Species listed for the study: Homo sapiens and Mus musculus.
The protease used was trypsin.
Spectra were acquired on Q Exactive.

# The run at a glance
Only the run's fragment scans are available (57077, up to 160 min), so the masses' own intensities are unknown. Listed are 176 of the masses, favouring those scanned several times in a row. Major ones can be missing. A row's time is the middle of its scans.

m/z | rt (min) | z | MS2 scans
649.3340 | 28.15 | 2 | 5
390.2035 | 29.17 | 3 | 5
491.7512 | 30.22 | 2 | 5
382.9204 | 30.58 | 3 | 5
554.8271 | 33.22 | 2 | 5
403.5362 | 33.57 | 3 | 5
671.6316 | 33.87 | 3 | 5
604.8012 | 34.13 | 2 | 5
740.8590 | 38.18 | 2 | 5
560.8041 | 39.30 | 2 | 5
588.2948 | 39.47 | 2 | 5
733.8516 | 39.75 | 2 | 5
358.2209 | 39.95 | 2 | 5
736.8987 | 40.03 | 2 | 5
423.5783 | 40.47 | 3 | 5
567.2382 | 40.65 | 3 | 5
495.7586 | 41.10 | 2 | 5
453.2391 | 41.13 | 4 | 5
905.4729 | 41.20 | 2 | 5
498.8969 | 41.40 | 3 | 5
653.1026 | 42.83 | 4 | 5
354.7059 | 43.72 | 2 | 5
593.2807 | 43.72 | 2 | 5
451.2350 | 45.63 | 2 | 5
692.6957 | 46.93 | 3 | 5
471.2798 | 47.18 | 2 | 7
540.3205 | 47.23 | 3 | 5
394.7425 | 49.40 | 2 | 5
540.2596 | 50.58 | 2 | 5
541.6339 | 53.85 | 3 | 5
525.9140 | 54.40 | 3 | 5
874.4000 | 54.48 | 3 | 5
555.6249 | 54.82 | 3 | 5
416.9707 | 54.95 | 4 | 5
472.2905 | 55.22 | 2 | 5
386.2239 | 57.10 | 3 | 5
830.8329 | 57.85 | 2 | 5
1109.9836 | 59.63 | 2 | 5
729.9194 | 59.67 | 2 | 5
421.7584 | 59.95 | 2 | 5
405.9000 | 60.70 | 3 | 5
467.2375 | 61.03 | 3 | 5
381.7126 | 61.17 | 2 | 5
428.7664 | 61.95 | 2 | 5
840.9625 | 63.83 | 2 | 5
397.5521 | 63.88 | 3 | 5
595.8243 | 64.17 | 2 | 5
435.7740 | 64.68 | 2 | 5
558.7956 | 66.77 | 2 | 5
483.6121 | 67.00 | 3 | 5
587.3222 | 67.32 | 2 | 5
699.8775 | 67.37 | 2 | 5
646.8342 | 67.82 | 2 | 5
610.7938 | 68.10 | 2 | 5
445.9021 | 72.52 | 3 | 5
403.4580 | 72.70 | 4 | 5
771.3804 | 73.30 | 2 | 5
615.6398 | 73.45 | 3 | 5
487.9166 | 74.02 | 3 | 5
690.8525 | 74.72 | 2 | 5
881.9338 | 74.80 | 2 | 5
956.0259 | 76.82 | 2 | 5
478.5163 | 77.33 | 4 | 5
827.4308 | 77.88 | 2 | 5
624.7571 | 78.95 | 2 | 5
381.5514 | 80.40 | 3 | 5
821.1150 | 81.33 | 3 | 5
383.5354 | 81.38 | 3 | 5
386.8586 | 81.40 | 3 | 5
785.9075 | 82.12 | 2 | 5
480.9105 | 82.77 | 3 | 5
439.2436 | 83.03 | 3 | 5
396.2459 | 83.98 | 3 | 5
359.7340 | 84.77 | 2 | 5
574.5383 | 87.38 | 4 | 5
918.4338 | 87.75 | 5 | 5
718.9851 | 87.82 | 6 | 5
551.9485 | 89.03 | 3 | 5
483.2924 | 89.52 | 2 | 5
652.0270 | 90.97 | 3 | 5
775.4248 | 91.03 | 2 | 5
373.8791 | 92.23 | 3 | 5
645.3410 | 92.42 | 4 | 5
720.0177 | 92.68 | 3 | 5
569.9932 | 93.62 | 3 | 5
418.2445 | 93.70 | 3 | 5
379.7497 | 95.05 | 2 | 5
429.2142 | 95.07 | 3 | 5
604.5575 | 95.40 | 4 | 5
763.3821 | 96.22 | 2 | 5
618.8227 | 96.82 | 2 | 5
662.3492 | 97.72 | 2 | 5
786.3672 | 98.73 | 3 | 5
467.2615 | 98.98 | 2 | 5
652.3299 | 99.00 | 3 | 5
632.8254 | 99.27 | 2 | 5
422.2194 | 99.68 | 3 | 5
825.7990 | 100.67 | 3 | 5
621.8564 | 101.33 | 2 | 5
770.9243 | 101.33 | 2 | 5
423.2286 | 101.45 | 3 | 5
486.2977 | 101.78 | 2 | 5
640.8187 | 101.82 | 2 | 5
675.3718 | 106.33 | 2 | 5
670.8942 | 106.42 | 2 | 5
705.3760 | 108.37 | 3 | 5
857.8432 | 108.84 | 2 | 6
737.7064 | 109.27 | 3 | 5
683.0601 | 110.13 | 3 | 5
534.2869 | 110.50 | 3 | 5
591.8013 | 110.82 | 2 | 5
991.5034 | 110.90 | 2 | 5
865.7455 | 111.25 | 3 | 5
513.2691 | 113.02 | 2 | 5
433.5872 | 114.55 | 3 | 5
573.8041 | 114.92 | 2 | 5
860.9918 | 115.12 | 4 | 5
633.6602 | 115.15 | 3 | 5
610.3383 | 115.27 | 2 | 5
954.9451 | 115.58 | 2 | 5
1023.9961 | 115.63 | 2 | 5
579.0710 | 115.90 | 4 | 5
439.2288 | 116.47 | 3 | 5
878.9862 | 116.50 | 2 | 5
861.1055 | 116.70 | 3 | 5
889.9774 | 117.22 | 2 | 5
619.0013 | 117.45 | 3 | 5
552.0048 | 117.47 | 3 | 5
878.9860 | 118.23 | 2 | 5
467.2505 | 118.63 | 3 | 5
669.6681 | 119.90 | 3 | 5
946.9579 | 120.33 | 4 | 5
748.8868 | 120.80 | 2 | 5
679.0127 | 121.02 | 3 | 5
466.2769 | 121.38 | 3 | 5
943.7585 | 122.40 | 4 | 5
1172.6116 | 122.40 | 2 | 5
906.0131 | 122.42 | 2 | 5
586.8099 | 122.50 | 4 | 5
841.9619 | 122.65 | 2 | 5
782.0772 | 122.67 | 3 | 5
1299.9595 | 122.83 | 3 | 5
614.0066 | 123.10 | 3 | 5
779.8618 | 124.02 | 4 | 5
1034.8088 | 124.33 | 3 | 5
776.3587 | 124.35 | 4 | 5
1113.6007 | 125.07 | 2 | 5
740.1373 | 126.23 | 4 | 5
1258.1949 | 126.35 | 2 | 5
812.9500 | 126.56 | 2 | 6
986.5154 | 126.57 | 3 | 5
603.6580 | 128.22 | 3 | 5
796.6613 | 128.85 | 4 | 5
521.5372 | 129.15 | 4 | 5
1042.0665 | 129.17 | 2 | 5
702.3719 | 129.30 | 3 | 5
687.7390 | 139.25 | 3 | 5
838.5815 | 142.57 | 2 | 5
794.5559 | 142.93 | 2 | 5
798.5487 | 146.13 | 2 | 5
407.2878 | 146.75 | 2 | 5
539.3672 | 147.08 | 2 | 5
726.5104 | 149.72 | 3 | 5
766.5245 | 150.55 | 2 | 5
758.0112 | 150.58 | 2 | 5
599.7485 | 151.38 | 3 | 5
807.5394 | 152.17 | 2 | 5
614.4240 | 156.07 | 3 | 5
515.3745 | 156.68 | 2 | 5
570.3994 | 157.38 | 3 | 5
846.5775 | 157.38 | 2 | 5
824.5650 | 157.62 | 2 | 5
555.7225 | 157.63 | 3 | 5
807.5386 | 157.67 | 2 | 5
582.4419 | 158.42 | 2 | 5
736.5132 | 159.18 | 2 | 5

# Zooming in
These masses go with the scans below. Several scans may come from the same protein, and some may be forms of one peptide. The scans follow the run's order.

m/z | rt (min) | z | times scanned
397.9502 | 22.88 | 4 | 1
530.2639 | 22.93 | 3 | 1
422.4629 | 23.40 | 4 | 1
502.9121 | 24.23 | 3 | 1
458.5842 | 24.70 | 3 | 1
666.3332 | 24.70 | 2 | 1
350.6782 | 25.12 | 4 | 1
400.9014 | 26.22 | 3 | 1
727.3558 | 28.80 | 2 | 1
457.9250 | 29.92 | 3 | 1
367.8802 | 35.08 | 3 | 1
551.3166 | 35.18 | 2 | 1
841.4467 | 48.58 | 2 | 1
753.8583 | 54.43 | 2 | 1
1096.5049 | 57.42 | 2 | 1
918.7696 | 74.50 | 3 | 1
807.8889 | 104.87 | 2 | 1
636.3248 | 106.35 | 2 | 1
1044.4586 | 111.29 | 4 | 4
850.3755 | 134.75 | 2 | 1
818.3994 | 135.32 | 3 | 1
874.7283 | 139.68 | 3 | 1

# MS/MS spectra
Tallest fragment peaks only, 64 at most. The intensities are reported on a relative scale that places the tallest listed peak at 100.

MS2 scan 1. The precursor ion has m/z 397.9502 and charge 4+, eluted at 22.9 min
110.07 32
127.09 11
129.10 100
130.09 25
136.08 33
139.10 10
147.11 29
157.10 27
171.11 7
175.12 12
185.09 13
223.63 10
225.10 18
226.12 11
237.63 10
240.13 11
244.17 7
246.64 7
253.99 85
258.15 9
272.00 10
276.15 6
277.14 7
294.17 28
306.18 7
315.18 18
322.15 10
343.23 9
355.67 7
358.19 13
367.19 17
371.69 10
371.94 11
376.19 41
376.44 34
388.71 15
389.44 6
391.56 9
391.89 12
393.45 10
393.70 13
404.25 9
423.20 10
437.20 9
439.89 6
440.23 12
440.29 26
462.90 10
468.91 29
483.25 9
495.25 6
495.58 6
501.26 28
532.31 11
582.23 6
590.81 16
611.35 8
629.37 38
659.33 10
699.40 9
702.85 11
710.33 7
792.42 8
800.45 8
Hits: {"SPSHMEKYPQKEK": "99%"}
Protein: Beta/gamma crystallin domain-containing protein 1 (CRYBG1, Q9Y4K1)
Peaks accounted for:
147.11 y1
276.15 y2
404.25 y3
532.31 y4
629.37 y5
315.18 y5 2+
792.42 y6
590.81 y9 2+
659.33 y10 2+
439.89 y10 3+
702.85 y11 2+
468.91 y11 3+
501.26 y12 3+
376.19 y12 4+
185.09 b2
129.10 y1-H2O
130.09 y1-NH3
258.15 y2-H2O
611.35 y5-H2O
306.18 y5-H2O 2+
157.10 a2
393.45 precursor-H2O 4+
393.70 precursor-NH3 4+
322.15 int(PSH)
582.23 int(PSHME)
710.33 int(PSHMEK)
110.07 imm H
136.08 imm Y
376.44 y12 4+ iso1
Likely co-fragmented peptide: RHPTGTTPPVK [z=3] - b2 294.17, y3 343.23, y4 440.29, y7 699.40, y8 800.45

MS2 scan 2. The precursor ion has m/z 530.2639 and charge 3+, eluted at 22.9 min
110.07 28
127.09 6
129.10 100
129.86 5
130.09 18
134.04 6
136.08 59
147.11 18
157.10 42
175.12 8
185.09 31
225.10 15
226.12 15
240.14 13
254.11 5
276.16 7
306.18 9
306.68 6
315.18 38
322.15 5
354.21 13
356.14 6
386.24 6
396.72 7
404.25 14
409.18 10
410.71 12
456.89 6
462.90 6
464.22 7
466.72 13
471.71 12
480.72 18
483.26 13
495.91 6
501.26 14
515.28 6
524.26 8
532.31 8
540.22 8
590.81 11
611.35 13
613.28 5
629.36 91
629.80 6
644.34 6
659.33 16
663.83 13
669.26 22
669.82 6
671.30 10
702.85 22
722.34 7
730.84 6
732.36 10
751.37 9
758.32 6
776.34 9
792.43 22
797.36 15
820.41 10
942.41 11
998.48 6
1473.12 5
Same neutral mass as scan 1, in a different charge state and at about the same time. The peaks in common include scan 1's y3, y4, y5, y5 2+, y6, y9 2+, y10 2+ and y11 2+.
Hits: {"SPSHMEKYPQKEK": "99%"}
Protein: Beta/gamma crystallin domain-containing protein 1 (CRYBG1, Q9Y4K1)
Peaks accounted for:
147.11 y1
276.16 y2
404.25 y3
532.31 y4
629.36 y5
315.18 y5 2+
792.43 y6
396.72 y6 2+
590.81 y9 2+
659.33 y10 2+
702.85 y11 2+
751.37 y12 2+
185.09 b2
409.18 b4
540.22 b5
669.26 b6
797.36 b7
480.72 b8 2+
129.10 y1-H2O
130.09 y1-NH3
386.24 y3-H2O
515.28 y4-NH3
611.35 y5-H2O
306.18 y5-H2O 2+
254.11 b3-H2O
942.41 b8-H2O
471.71 b8-H2O 2+
157.10 a2
524.26 precursor-H2O 3+
225.10 int(SH)
226.12 int(PQ)
322.15 int(PSH)
354.21 int(PQK)
356.14 int(SHM)
483.26 int(PQKE)
110.07 imm H
136.08 imm Y

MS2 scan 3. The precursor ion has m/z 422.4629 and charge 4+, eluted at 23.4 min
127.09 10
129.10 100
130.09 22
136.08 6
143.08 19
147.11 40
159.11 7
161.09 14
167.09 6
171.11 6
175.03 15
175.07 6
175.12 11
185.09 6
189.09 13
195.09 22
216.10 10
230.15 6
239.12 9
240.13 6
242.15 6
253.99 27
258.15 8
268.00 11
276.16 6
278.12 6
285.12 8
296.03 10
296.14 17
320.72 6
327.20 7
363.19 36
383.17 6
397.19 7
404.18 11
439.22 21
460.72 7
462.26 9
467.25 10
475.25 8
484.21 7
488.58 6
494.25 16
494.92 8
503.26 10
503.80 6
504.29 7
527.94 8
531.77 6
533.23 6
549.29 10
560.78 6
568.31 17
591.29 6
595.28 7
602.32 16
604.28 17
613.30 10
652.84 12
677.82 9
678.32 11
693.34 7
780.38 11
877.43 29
Hits: {"STGHTPTKPSGSSVSEK": "99%"}
Protein: Nuclear receptor coactivator 7 (NCOA7, Q8NI08)
Peaks accounted for:
147.11 y1
276.16 y2
363.19 y3
462.26 y4
549.29 y5
693.34 y7
780.38 y8
877.43 y9
439.22 y9 2+
503.26 y10 2+
602.32 y12 2+
652.84 y13 2+
189.09 b2
383.17 b4
484.21 b5
613.30 b13 2+
129.10 y1-H2O
130.09 y1-NH3
258.15 y2-H2O
560.78 b12-H2O 2+
161.09 a2
278.12 int(TGH-H2O)
296.14 int(TGH)
327.20 int(PTK)
397.19 int(TGHT)
568.31 int(PTKPSG)

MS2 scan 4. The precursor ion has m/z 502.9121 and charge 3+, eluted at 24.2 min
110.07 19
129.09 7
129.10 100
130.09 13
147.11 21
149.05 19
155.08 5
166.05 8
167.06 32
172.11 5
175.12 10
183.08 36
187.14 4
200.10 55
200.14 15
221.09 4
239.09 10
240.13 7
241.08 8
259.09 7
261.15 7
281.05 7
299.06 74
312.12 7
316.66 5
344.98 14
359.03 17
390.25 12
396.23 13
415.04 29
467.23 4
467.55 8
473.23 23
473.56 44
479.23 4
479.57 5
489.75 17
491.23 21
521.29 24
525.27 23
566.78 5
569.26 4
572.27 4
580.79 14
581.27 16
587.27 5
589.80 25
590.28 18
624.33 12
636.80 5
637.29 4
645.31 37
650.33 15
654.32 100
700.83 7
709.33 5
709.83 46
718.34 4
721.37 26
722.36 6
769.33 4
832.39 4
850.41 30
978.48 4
Hits: {"AQEEAKEAEMSRK": "99%"}
Protein: DnaJ homolog subfamily C member 9 (DNAJC9, Q8WXX5)
Peaks accounted for:
147.11 y1
390.25 y3
521.29 y4
261.15 y4 2+
650.33 y5
721.37 y6
850.41 y7
489.75 y8 2+
525.27 y9 2+
589.80 y10 2+
654.32 y11 2+
479.23 y12 3+
200.10 b2
129.10 y1-H2O
130.09 y1-NH3
316.66 y5-H2O 2+
832.39 y7-H2O
580.79 y10-H2O 2+
645.31 y11-H2O 2+
709.33 y12-H2O 2+
709.83 y12-NH3 2+
183.08 b2-NH3
312.12 b3-NH3
769.33 b7-NH3
172.11 a2
200.14 int(AK)
241.08 int(EE-H2O)
259.09 int(EE)
479.57 y12 3+ iso1

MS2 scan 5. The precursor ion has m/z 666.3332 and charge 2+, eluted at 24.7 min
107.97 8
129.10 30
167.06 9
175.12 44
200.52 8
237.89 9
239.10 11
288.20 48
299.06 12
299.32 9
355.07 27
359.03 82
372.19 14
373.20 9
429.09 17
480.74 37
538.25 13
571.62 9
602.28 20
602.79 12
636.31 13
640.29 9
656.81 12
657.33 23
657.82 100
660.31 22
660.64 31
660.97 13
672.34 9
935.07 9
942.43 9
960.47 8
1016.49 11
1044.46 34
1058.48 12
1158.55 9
Hits: {"KQDEEERELR": "98%"}
Protein: RNA polymerase-associated protein CTR9 homolog (CTR9, Q6PD62)
Peaks accounted for:
175.12 y1
288.20 y2
960.47 y7
480.74 y7 2+
538.25 y8 2+
602.28 y9 2+
372.19 b3
1044.46 b8
1058.48 y8-NH3
657.33 precursor-H2O 2+
657.82 precursor-NH3 2+

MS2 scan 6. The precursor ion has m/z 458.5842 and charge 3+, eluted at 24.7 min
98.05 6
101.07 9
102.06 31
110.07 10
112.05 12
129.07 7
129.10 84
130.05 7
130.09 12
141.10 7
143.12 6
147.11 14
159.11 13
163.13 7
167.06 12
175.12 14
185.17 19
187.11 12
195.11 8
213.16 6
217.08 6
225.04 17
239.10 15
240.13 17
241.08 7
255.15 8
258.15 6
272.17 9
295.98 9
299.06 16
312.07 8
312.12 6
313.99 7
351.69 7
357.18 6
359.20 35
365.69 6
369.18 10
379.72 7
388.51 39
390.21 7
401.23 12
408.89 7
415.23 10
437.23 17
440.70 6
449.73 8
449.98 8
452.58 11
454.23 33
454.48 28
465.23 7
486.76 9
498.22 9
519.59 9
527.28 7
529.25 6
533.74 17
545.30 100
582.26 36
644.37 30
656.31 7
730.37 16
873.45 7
Hits: {"KKEQSEVSVSPR": "99%"}
Protein: Arginine/serine-rich coiled-coil protein 2 (RSRC2, Q7L4I2)
Peaks accounted for:
175.12 y1
272.17 y2
359.20 y3
545.30 y5
644.37 y6
129.10 b2 2+
730.37 b6
365.69 b6 2+
415.23 b7 2+
255.15 y2-NH3
357.18 b6-NH3 2+
452.58 precursor-H2O 3+
101.07 imm Q
102.06 imm E

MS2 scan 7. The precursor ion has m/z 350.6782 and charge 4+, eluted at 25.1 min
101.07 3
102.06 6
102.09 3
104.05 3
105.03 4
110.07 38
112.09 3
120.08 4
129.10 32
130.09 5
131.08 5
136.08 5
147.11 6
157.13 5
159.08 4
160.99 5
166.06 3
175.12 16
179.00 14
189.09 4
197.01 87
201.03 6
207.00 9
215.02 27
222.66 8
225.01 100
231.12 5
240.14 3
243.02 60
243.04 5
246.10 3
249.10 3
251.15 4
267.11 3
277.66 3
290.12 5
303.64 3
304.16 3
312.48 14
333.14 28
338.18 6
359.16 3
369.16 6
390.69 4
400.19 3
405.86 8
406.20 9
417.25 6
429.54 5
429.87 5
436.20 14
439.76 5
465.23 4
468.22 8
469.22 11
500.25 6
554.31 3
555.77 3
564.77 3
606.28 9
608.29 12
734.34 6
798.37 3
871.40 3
Hits: {"LASEKHQHMYR": "99%"}
Protein: Carnitine O-palmitoyltransferase 1, liver isoform (CPT1A, P50416)
Peaks accounted for:
175.12 y1
338.18 y2
469.22 y3
606.28 y4
303.64 y4 2+
734.34 y5
871.40 y6
436.20 y6 2+
500.25 y7 2+
564.77 y8 2+
608.29 y9 2+
405.86 y9 3+
429.54 y10 3+
359.16 y5-NH3 2+
555.77 y8-H2O 2+
157.13 a2
101.07 imm Q
102.06 imm E
104.05 imm M
110.07 imm H
112.09 imm R-NH3
136.08 imm Y
406.20 y9 3+ iso1
429.87 y10 3+ iso1

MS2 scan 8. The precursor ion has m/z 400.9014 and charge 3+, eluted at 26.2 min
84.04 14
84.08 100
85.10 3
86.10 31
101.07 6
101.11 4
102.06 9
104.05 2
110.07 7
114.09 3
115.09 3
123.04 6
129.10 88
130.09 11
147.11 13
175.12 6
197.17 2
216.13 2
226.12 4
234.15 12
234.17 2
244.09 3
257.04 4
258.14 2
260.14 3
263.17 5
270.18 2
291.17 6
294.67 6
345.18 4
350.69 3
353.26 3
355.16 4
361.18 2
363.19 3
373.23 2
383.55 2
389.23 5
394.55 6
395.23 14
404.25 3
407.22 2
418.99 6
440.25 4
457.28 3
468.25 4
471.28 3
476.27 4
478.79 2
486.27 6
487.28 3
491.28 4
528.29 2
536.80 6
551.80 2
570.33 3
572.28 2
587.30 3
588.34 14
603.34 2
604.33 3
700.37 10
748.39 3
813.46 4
Hits: {"KENIKPSLGSK": "99%"}
Protein: AT-rich interactive domain-containing protein 4B (ARID4B, Q4LE39)
Peaks accounted for:
147.11 y1
234.15 y2
291.17 y3
404.25 y4
491.28 y5
588.34 y6
294.67 y6 2+
536.80 y10 2+
258.14 b2
129.10 y1-H2O
130.09 y1-NH3
216.13 y2-H2O
570.33 y6-H2O
528.29 y10-NH3 2+
355.16 b3-NH3
468.25 b4-NH3
101.11 a1
395.23 precursor-NH3 3+
345.18 int(SLGS)
84.04 imm E-H2O
84.08 imm K-NH3
86.10 imm L/I
102.06 imm E

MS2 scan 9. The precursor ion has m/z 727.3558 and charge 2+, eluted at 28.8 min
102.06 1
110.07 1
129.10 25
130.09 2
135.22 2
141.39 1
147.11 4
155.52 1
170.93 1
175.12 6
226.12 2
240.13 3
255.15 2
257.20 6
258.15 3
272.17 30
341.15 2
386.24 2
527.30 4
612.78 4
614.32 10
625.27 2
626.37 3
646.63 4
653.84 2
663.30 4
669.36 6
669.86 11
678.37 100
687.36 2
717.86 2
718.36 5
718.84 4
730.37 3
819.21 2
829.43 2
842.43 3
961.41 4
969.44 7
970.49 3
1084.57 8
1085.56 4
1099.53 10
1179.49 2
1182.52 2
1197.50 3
Against scan 6, the neutral mass is about 79.97 Da heavier. The peaks in common include that scan's b6, y1 and y2. Shifted by that mass: that scan's y5 to 625.27.
Hits: {"KKEQSEVSVS(ph)PR": "75%", "KKEQSEVS(ph)VSPR": "25%"}
Protein: Arginine/serine-rich coiled-coil protein 2 (RSRC2, Q7L4I2)
Peaks accounted for under the best match:
175.12 y1
272.17 y2
625.27 y5
1197.50 y10
663.30 y11 2+
257.20 b2
386.24 b3
730.37 b6
829.43 b7
1182.52 b10
255.15 y2-NH3
527.30 y5-H3PO4
626.37 y6-H3PO4
842.43 y8-H3PO4
970.49 y9-H3PO4
1099.53 y10-H3PO4
1179.49 y10-H2O
614.32 y11-H3PO4 2+
1084.57 b10-H3PO4
678.37 precursor-H3PO4 2+
718.36 precursor-H2O 2+
718.84 precursor-NH3 2+
240.13 int(KE-H2O)
258.15 int(KE)
102.06 imm E

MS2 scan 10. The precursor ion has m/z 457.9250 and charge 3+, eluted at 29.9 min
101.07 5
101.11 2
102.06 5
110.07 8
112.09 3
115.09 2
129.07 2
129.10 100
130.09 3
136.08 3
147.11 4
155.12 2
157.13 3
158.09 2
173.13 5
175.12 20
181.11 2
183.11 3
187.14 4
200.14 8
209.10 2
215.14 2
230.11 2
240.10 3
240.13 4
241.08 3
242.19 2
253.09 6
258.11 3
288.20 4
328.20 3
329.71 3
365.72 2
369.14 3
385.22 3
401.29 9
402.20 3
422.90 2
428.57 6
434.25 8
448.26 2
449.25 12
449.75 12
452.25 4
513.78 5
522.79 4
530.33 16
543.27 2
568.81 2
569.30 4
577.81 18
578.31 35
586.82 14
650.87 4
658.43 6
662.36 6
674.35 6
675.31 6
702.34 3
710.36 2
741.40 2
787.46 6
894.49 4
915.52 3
Hits: {"AKQEQEKELLR": "99%"}
Protein: RNA polymerase-associated protein CTR9 homolog (CTR9, Q6PD62)
Peaks accounted for:
175.12 y1
288.20 y2
401.29 y3
530.33 y4
658.43 y5
329.71 y5 2+
787.46 y6
915.52 y7
522.79 y8 2+
586.82 y9 2+
650.87 y10 2+
434.25 y10 3+
200.14 b2
328.20 b3
158.09 y1-NH3
449.75 y7-NH3 2+
513.78 y8-H2O 2+
577.81 y9-H2O 2+
578.31 y9-NH3 2+
183.11 b2-NH3
452.25 precursor-NH3 3+
230.11 int(QE-CO)
240.10 int(QE-H2O)
258.11 int(QE)
101.07 imm Q
101.11 imm K
102.06 imm E
112.09 imm R-NH3

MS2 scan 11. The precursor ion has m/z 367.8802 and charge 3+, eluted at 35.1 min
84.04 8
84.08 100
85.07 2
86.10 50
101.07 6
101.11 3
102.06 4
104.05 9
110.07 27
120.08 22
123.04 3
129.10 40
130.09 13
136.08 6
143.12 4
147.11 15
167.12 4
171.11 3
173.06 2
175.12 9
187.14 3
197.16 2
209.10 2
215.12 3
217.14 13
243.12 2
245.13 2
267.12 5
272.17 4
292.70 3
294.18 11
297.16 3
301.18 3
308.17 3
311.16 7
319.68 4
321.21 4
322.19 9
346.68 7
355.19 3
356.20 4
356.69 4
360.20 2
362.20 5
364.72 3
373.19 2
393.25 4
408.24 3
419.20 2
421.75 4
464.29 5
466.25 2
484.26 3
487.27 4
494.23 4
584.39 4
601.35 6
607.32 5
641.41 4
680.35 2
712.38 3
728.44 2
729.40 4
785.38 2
Hits: {"KMIQHAVFK": "99%"}
Protein: Signal recognition particle subunit SRP54 (SRP54, P61011)
Peaks accounted for:
147.11 y1
294.18 y2
393.25 y3
464.29 y4
601.35 y5
301.18 y5 2+
729.40 y6
421.75 y7 2+
487.27 y8 2+
319.68 b5 2+
355.19 b6 2+
129.10 y1-H2O
130.09 y1-NH3
712.38 y6-NH3
356.69 y6-NH3 2+
243.12 b2-NH3
356.20 b3-NH3
484.26 b4-NH3
311.16 b5-NH3 2+
346.68 b6-NH3 2+
101.11 a1
362.20 precursor-NH3 3+
143.12 int(AV-CO)
171.11 int(AV)
209.10 int(HA)
217.14 int(MI-CO)
245.13 int(MI)
308.17 int(HAV)
84.04 imm Q-NH3
84.08 imm K-NH3
86.10 imm L/I
101.07 imm Q
104.05 imm M
110.07 imm H
120.08 imm F

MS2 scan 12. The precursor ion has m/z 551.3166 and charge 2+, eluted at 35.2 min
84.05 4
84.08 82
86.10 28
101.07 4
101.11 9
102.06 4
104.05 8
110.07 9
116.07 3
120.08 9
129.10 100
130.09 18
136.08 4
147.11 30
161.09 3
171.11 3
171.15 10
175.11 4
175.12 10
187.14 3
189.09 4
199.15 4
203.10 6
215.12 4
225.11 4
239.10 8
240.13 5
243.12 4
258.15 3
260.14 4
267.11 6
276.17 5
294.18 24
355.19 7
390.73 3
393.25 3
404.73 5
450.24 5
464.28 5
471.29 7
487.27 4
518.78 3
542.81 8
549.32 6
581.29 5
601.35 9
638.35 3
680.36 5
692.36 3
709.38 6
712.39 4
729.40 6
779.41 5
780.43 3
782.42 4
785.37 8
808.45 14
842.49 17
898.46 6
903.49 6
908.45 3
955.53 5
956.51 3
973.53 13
Same neutral mass as scan 11, in a different charge state and at about the same time. The peaks in common include scan 11's b6 2+, y1, y2, y3, y4, y5, y6 and y8 2+.
Hits: {"KMIQHAVFK": "99%"}
Protein: Signal recognition particle subunit SRP54 (SRP54, P61011)
Peaks accounted for:
147.11 y1
294.18 y2
393.25 y3
464.28 y4
601.35 y5
729.40 y6
842.49 y7
973.53 y8
487.27 y8 2+
260.14 b2
638.35 b5
709.38 b6
355.19 b6 2+
808.45 b7
404.73 b7 2+
955.53 b8
129.10 y1-H2O
130.09 y1-NH3
276.17 y2-H2O
712.39 y6-NH3
956.51 y8-NH3
243.12 b2-NH3
692.36 b6-NH3
101.11 a1
171.11 int(AV)
450.24 int(IQHA)
84.05 imm Q-NH3
84.08 imm K-NH3
86.10 imm L/I
101.07 imm Q
104.05 imm M
110.07 imm H
120.08 imm F

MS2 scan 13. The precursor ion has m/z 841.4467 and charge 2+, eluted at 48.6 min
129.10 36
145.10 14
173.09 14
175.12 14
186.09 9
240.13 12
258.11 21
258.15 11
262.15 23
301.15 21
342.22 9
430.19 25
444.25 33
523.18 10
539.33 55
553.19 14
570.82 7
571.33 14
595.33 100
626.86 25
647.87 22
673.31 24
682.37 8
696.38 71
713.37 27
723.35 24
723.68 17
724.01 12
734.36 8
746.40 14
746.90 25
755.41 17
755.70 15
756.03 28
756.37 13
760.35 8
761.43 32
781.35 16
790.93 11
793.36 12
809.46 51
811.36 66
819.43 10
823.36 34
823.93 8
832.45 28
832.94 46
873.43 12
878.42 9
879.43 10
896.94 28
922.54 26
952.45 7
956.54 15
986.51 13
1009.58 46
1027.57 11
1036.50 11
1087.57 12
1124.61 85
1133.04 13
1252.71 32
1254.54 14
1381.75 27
Hits: {"TAQEKDSLITPHVSR": "99%"}
Protein: E3 SUMO-protein ligase RanBP2 (RANBP2, P49792) (or a close relative)
Peaks accounted for:
175.12 y1
262.15 y2
595.33 y5
696.38 y6
809.46 y7
922.54 y8
1009.58 y9
1124.61 y10
1252.71 y11
626.86 y11 2+
1381.75 y12
755.41 y13 2+
790.93 y14 2+
173.09 b2
301.15 b3
430.19 b4
673.31 b6
760.35 b7
873.43 b8
986.51 b9
1087.57 b10
682.37 y12-H2O 2+
746.40 y13-H2O 2+
746.90 y13-NH3 2+
145.10 a2
832.45 precursor-H2O 2+
832.94 precursor-NH3 2+
240.13 int(EK-H2O)
258.11 int(QE)
258.15 int(EK)
444.25 int(KDSL)

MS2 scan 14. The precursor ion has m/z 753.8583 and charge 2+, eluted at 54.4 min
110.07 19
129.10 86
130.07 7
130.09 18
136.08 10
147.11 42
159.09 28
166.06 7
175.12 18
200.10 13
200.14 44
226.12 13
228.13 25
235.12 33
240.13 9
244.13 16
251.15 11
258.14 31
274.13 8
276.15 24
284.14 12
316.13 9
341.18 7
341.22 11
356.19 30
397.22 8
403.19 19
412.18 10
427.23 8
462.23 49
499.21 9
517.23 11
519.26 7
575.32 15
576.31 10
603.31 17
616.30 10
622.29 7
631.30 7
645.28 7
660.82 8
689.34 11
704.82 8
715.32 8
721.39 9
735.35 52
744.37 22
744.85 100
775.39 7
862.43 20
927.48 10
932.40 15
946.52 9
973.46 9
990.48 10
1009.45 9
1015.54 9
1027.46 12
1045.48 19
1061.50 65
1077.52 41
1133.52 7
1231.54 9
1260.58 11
Hits: {"EGDKSQSAEIWEK": "99%"}
Protein: Arginine/serine-rich coiled-coil protein 2 (RSRC2, Q7L4I2)
Peaks accounted for:
147.11 y1
276.15 y2
462.23 y3
575.32 y4
775.39 y6
862.43 y7
990.48 y8
1077.52 y9
603.31 y10 2+
660.82 y11 2+
689.34 y12 2+
517.23 b5
645.28 b6
932.40 b9
1045.48 b10
1231.54 b11
129.10 y1-H2O
130.09 y1-NH3
258.14 y2-H2O
973.46 y8-NH3
412.18 b4-H2O
499.21 b5-H2O
1027.46 b10-H2O
744.85 precursor-H2O 2+
244.13 int(DK)
316.13 int(WE)
159.09 imm W

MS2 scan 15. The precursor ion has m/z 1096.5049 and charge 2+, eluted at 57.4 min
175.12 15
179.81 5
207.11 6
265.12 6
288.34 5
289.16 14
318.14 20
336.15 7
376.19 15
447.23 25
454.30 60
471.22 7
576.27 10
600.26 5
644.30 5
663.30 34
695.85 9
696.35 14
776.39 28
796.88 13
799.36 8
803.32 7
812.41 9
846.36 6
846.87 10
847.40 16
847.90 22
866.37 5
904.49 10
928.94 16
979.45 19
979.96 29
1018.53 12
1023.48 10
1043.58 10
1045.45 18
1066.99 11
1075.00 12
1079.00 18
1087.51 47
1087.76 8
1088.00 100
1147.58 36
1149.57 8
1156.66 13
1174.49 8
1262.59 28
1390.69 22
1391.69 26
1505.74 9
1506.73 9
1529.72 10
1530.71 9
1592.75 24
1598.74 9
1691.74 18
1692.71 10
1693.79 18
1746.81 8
Hits: {"FSTYTSDKDENKLSEASGGR": "99%"}
Protein: Zinc finger CCCH domain-containing protein 15 (ZC3H15, Q8WU90)
Peaks accounted for:
175.12 y1
289.16 y3
376.19 y4
447.23 y5
576.27 y6
663.30 y7
776.39 y8
904.49 y9
1018.53 y10
1147.58 y11
1262.59 y12
1390.69 y13
695.85 y13 2+
1505.74 y14
1592.75 y15
796.88 y15 2+
1693.79 y16
847.40 y16 2+
928.94 y17 2+
979.45 y18 2+
336.15 b3
600.26 b5
1045.45 b9
1174.49 b10
1529.72 b13
318.14 b3-H2O
1598.74 b14-H2O
207.11 a2
1087.51 precursor-H2O 2+
1088.00 precursor-NH3 2+
265.12 int(TY)
696.35 y13 2+ iso1
847.90 y16 2+ iso1
979.96 y18 2+ iso1
1391.69 y13 iso1

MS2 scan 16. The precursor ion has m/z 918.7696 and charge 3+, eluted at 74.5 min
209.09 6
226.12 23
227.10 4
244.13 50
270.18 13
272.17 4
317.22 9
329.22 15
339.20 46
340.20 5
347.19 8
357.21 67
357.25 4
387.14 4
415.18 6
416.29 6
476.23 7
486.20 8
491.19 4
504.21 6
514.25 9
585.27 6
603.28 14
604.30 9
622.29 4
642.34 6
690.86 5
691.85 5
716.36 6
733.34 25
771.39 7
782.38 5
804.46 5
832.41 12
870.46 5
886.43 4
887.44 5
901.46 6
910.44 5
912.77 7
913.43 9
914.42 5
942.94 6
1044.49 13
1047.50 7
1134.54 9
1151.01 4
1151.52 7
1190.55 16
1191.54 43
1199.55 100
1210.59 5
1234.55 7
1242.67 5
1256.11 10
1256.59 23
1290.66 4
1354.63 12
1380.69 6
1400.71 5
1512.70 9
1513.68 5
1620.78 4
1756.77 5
Hits: {"DKLPSTEVKEDSAYGSQSVEQEAEK": "99%"}
Protein: a variant or close relative of Nuclear factor NF-kappa-B p100 subunit (NFKB2, Q00653)
Peaks accounted for:
347.19 y3
476.23 y4
604.30 y5
733.34 y6
832.41 y7
1047.50 y9
1134.54 y10
1191.54 y11
1354.63 y12
1512.70 y14
1756.77 y16
942.94 y17 2+
1151.01 y21 2+
1199.55 y22 2+
1256.11 y23 2+
244.13 b2
357.21 b3
642.34 b6
771.39 b7
870.46 b8
1400.71 b13
782.38 b14 2+
1620.78 b15
1190.55 y22-H2O 2+
226.12 b2-H2O
227.10 b2-NH3
339.20 b3-H2O
691.85 b13-H2O 2+
329.22 a3
912.77 precursor-H2O 3+
415.18 int(PSTE)
514.25 int(PSTEV)

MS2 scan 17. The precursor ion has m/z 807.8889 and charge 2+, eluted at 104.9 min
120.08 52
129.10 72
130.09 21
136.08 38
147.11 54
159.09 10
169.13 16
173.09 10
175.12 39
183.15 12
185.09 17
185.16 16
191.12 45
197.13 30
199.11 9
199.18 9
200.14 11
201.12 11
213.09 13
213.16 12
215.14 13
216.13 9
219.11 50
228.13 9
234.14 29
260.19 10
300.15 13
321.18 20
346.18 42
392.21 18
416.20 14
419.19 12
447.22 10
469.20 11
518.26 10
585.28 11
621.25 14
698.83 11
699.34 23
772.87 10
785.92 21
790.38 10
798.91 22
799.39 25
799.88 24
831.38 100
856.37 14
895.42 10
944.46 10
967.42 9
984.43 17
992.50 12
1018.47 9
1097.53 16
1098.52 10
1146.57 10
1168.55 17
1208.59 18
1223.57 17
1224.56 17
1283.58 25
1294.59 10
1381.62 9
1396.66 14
Hits: {"AFLDALQNQAEASSK, carrying a sodium ion in place of a proton (+21.982 Da) at an undetermined site": "90%"}
Protein: Heat shock protein 75 kDa, mitochondrial (TRAP1, Q12931)
Peaks accounted for:
147.11 y1
234.14 y2
321.18 y3
392.21 y4
856.37 y8
984.43 y9
1097.53 y10
1168.55 y11
1283.58 y12
1396.66 y13
698.83 y13 2+
219.11 b2
447.22 b4
518.26 b5
1223.57 b11
1294.59 b12
1381.62 b13
129.10 y1-H2O
130.09 y1-NH3
216.13 y2-H2O
967.42 y9-NH3
191.12 a2
799.39 precursor-NH3 2+
300.15 int(LDA)
120.08 imm F
1224.56 b11 iso1

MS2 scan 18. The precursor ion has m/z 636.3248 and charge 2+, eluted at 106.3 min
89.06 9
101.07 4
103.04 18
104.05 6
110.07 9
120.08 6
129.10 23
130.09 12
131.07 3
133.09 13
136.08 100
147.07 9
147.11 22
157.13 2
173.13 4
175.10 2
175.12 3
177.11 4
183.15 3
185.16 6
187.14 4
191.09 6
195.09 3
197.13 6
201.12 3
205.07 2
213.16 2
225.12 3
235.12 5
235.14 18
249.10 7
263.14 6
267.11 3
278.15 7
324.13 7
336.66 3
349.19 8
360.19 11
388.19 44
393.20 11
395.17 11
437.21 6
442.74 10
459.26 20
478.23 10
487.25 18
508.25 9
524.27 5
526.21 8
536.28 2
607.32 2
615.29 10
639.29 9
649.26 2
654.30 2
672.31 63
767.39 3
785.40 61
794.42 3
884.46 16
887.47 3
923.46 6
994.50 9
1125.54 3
Hits: {"(pyro)-QLYVLGHEAMK": "99%"}
Protein: Ubiquitin-like modifier-activating enzyme 1 (UBA1, P22314) (or a close relative)
Peaks accounted for:
147.11 y1
278.15 y2
349.19 y3
478.23 y4
615.29 y5
672.31 y6
336.66 y6 2+
785.40 y7
393.20 y7 2+
884.46 y8
442.74 y8 2+
524.27 y9 2+
225.12 b2
388.19 b3
487.25 b4
794.42 b7
923.46 b8
994.50 b9
1125.54 b10
129.10 y1-H2O
130.09 y1-NH3
654.30 y6-H2O
767.39 y7-H2O
197.13 a2
360.19 a3
459.26 a4
185.16 int(VL-CO)
195.09 int(GH)
213.16 int(VL)
235.14 int(YV-CO)
249.10 int(HE-H2O)
263.14 int(YV)
267.11 int(HE)
324.13 int(GHE)
395.17 int(GHEA)
437.21 int(LGHE)
101.07 imm Q
104.05 imm M
110.07 imm H
136.08 imm Y

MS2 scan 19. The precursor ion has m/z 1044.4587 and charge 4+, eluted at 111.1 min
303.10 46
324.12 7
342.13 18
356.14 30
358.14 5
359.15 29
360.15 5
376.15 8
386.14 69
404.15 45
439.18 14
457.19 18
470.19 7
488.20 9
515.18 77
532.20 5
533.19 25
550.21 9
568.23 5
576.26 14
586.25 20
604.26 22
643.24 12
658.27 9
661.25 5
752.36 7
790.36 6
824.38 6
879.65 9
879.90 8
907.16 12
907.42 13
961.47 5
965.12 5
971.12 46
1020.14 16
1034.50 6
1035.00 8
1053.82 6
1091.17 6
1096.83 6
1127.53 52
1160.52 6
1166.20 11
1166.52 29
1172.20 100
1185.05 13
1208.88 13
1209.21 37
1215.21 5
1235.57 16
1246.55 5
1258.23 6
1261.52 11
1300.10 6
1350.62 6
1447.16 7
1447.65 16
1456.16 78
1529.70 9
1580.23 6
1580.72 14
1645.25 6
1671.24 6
Hits: {"(ac)-METEQPEETFPNTETNGEFGERPAEDMEEEQAFKR": "90%"}
Protein: Heterogeneous nuclear ribonucleoprotein K (Hnrnpk, Q3U6X2, Mus musculus)
Peaks accounted for:
790.36 y13 2+
961.47 y16 2+
1035.00 y17 2+
752.36 y19 3+
1185.05 y20 2+
1235.57 y21 2+
1300.10 y22 2+
1350.62 y23 2+
1456.16 y25 2+
971.12 y25 3+
1529.70 y26 2+
1020.14 y26 3+
1580.23 y27 2+
1053.82 y27 3+
1096.83 y28 3+
1172.20 y30 3+
303.10 b2
404.15 b3
533.19 b4
661.25 b5
1447.16 y25-H2O 2+
1447.65 y25-NH3 2+
386.14 b3-H2O
515.18 b4-H2O
643.24 b5-H2O
376.15 a3
1580.72 y27 2+ iso1

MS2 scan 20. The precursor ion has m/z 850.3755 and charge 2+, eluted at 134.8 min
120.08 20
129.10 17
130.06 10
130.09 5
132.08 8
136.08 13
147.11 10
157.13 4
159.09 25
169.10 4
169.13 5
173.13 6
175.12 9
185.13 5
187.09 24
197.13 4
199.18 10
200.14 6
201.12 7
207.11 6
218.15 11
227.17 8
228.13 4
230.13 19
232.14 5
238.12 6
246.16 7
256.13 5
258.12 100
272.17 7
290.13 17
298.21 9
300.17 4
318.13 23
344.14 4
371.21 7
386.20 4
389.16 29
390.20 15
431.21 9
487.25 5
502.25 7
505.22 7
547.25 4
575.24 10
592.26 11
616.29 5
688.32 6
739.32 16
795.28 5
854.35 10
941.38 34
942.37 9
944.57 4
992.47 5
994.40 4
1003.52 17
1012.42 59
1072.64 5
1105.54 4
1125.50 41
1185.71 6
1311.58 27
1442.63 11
Hits: {"AWMWLASDFSDGDAK": "99%"}
Protein: E3 SUMO-protein ligase RanBP2 (RANBP2, P49792) (or a close relative)
Peaks accounted for:
147.11 y1
218.15 y2
390.20 y4
505.22 y5
592.26 y6
739.32 y7
854.35 y8
941.38 y9
1012.42 y10
1125.50 y11
1311.58 y12
1442.63 y13
258.12 b2
389.16 b3
575.24 b4
688.32 b5
129.10 y1-H2O
130.09 y1-NH3
200.14 y2-H2O
201.12 y2-NH3
994.40 y10-H2O
230.13 a2
547.25 a4
157.13 int(LA-CO)
185.13 int(LA)
272.17 int(WL-CO)
290.13 int(WM-CO)
300.17 int(WL)
318.13 int(WM)
371.21 int(WLA)
431.21 int(MWL)
502.25 int(MWLA)
120.08 imm F
159.09 imm W

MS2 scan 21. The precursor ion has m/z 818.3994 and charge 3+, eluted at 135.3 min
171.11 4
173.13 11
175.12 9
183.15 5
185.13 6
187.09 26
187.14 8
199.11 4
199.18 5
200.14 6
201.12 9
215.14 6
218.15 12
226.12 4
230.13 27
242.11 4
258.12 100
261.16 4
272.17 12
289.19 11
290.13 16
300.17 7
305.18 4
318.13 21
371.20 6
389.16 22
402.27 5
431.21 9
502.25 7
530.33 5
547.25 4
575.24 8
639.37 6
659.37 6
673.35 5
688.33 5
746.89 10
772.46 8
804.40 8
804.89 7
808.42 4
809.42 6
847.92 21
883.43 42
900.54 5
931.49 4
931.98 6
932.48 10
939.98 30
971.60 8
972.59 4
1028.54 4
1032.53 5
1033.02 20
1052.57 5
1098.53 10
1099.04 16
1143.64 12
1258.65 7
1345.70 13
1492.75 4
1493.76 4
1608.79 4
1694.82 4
Compared with scan 20, the neutral mass is about 753.44 Da heavier. Recurring here: scan 20's b2, b3, b4, b5 and y2. Moved by the same mass: that scan's y1 to 900.54 (y8 here), y4 to 1143.64 (y11 here), y5 to 1258.65 (y12 here), y6 to 1345.70 (y13 here), y7 to 1492.75 (y14 here).
Hits: {"AWMWLASDFSDGDAKLEQLAAK": "99%"}
Protein: E3 SUMO-protein ligase RanBP2 (RANBP2, P49792)
Peaks accounted for:
218.15 y2
289.19 y3
402.27 y4
530.33 y5
659.37 y6
772.46 y7
900.54 y8
971.60 y9
1143.64 y11
1258.65 y12
1345.70 y13
673.35 y13 2+
1492.75 y14
746.89 y14 2+
804.40 y15 2+
1694.82 y16
847.92 y16 2+
883.43 y17 2+
939.98 y18 2+
1033.02 y19 2+
1098.53 y20 2+
258.12 b2
389.16 b3
575.24 b4
688.33 b5
200.14 y2-H2O
201.12 y2-NH3
230.13 a2
547.25 a4
185.13 int(LA)
272.17 int(WL-CO)
290.13 int(WM-CO)
300.17 int(WL)
318.13 int(WM)
431.21 int(MWL)
502.25 int(MWLA)
1099.04 y20 2+ iso1
1493.76 y14 iso1

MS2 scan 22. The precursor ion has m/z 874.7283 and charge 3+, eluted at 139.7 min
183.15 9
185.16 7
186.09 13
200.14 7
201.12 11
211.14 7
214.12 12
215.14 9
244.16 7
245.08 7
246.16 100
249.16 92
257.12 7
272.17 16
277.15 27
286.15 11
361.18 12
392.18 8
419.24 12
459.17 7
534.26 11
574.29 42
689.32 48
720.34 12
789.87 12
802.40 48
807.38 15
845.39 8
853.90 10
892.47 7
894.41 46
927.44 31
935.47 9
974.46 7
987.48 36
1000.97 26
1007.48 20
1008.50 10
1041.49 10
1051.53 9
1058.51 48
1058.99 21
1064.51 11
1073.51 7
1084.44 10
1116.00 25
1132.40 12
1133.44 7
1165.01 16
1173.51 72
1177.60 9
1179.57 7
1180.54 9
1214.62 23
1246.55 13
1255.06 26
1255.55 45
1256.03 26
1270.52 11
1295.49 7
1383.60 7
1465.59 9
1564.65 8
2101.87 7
Hits: {"IYDDDFFQNLDGVANALDNVDAR + a sodium ion in place of a proton (+21.982 Da) (site open)": "90%"}
Protein: Ubiquitin-like modifier-activating enzyme 1 (UBA1, P22314)
Peaks accounted for:
246.16 y2
361.18 y3
574.29 y5
689.32 y6
802.40 y7
987.48 y9
1058.51 y10
1214.62 y12
789.87 y15 2+
853.90 y16 2+
927.44 y17 2+
1000.97 y18 2+
1116.00 y20 2+
1173.51 y21 2+
1255.06 y22 2+
277.15 b2
392.18 b3
1465.59 b12
1564.65 b13
1041.49 y10-NH3
845.39 y16-NH3 2+
1165.01 y21-NH3 2+
1246.55 y22-NH3 2+
249.16 a2
186.09 int(AN)
214.12 int(NV)
257.12 int(ANA)
1255.55 y22 2+ iso1

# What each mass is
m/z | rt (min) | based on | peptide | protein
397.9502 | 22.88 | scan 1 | SPSHMEKYPQKEK | CRYBG1
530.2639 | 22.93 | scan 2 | SPSHMEKYPQKEK | CRYBG1
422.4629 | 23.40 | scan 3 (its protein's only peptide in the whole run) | STGHTPTKPSGSSVSEK | NCOA7 (rests on one peptide)
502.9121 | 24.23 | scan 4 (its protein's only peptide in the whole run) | AQEEAKEAEMSRK | DNAJC9 (rests on one peptide)
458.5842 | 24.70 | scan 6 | KKEQSEVSVSPR | RSRC2
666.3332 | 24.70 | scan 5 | KQDEEERELR | CTR9
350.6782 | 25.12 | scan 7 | LASEKHQHMYR | CPT1A
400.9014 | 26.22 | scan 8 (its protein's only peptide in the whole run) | KENIKPSLGSK | ARID4B (rests on one peptide)
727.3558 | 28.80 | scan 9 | KKEQSEVSVS(ph)PR (site uncertain) | RSRC2
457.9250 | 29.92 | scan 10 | AKQEQEKELLR | CTR9
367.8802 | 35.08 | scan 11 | KMIQHAVFK | SRP54
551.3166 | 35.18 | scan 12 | KMIQHAVFK | SRP54
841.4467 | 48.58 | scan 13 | TAQEKDSLITPHVSR | RANBP2 (or a close relative)
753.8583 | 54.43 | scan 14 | EGDKSQSAEIWEK | RSRC2
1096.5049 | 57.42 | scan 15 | FSTYTSDKDENKLSEASGGR | ZC3H15
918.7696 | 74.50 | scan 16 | DKLPSTEVKEDSAYGSQSVEQEAEK | a variant or close relative of NFKB2
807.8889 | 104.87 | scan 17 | AFLDALQNQAEASSK and a sodium ion in place of a proton (+21.982 Da), position not fixed by the fragments | TRAP1
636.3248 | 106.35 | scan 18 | (pyro)-QLYVLGHEAMK | UBA1 (or a close relative)
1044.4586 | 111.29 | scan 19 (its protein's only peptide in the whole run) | (ac)-METEQPEETFPNTETNGEFGERPAEDMEEEQAFKR | Hnrnpk (rests on one peptide)
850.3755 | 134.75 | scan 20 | AWMWLASDFSDGDAK | RANBP2 (or a close relative)
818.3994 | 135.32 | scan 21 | AWMWLASDFSDGDAKLEQLAAK | RANBP2
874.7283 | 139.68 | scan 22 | IYDDDFFQNLDGVANALDNVDAR with a sodium ion in place of a proton (+21.982 Da) (unlocalised) | UBA1

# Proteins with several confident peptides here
- Scans 5 and 10: 2 peptides of RNA polymerase-associated protein CTR9 homolog (CTR9, Q6PD62). These scans cover residues 833-853 of its 1173 residues.
- Scans 6, 9 and 14: 2 peptides of Arginine/serine-rich coiled-coil protein 2 (RSRC2, Q7L4I2). These scans cover residues 23-34 and 344-356 of its 434 residues.
- Scans 13, 20 and 21: 3 peptides of E3 SUMO-protein ligase RanBP2 (RANBP2, P49792). These scans cover residues 2104-2125 and 2441-2455 of its 3224 residues. 2 of the peptides could also come from a close relative.
- Scans 18 and 22: 2 peptides of Ubiquitin-like modifier-activating enzyme 1 (UBA1, P22314). These scans cover residues 58-68 and 559-581 of its 1058 residues. 1 of the peptides could also come from a close relative.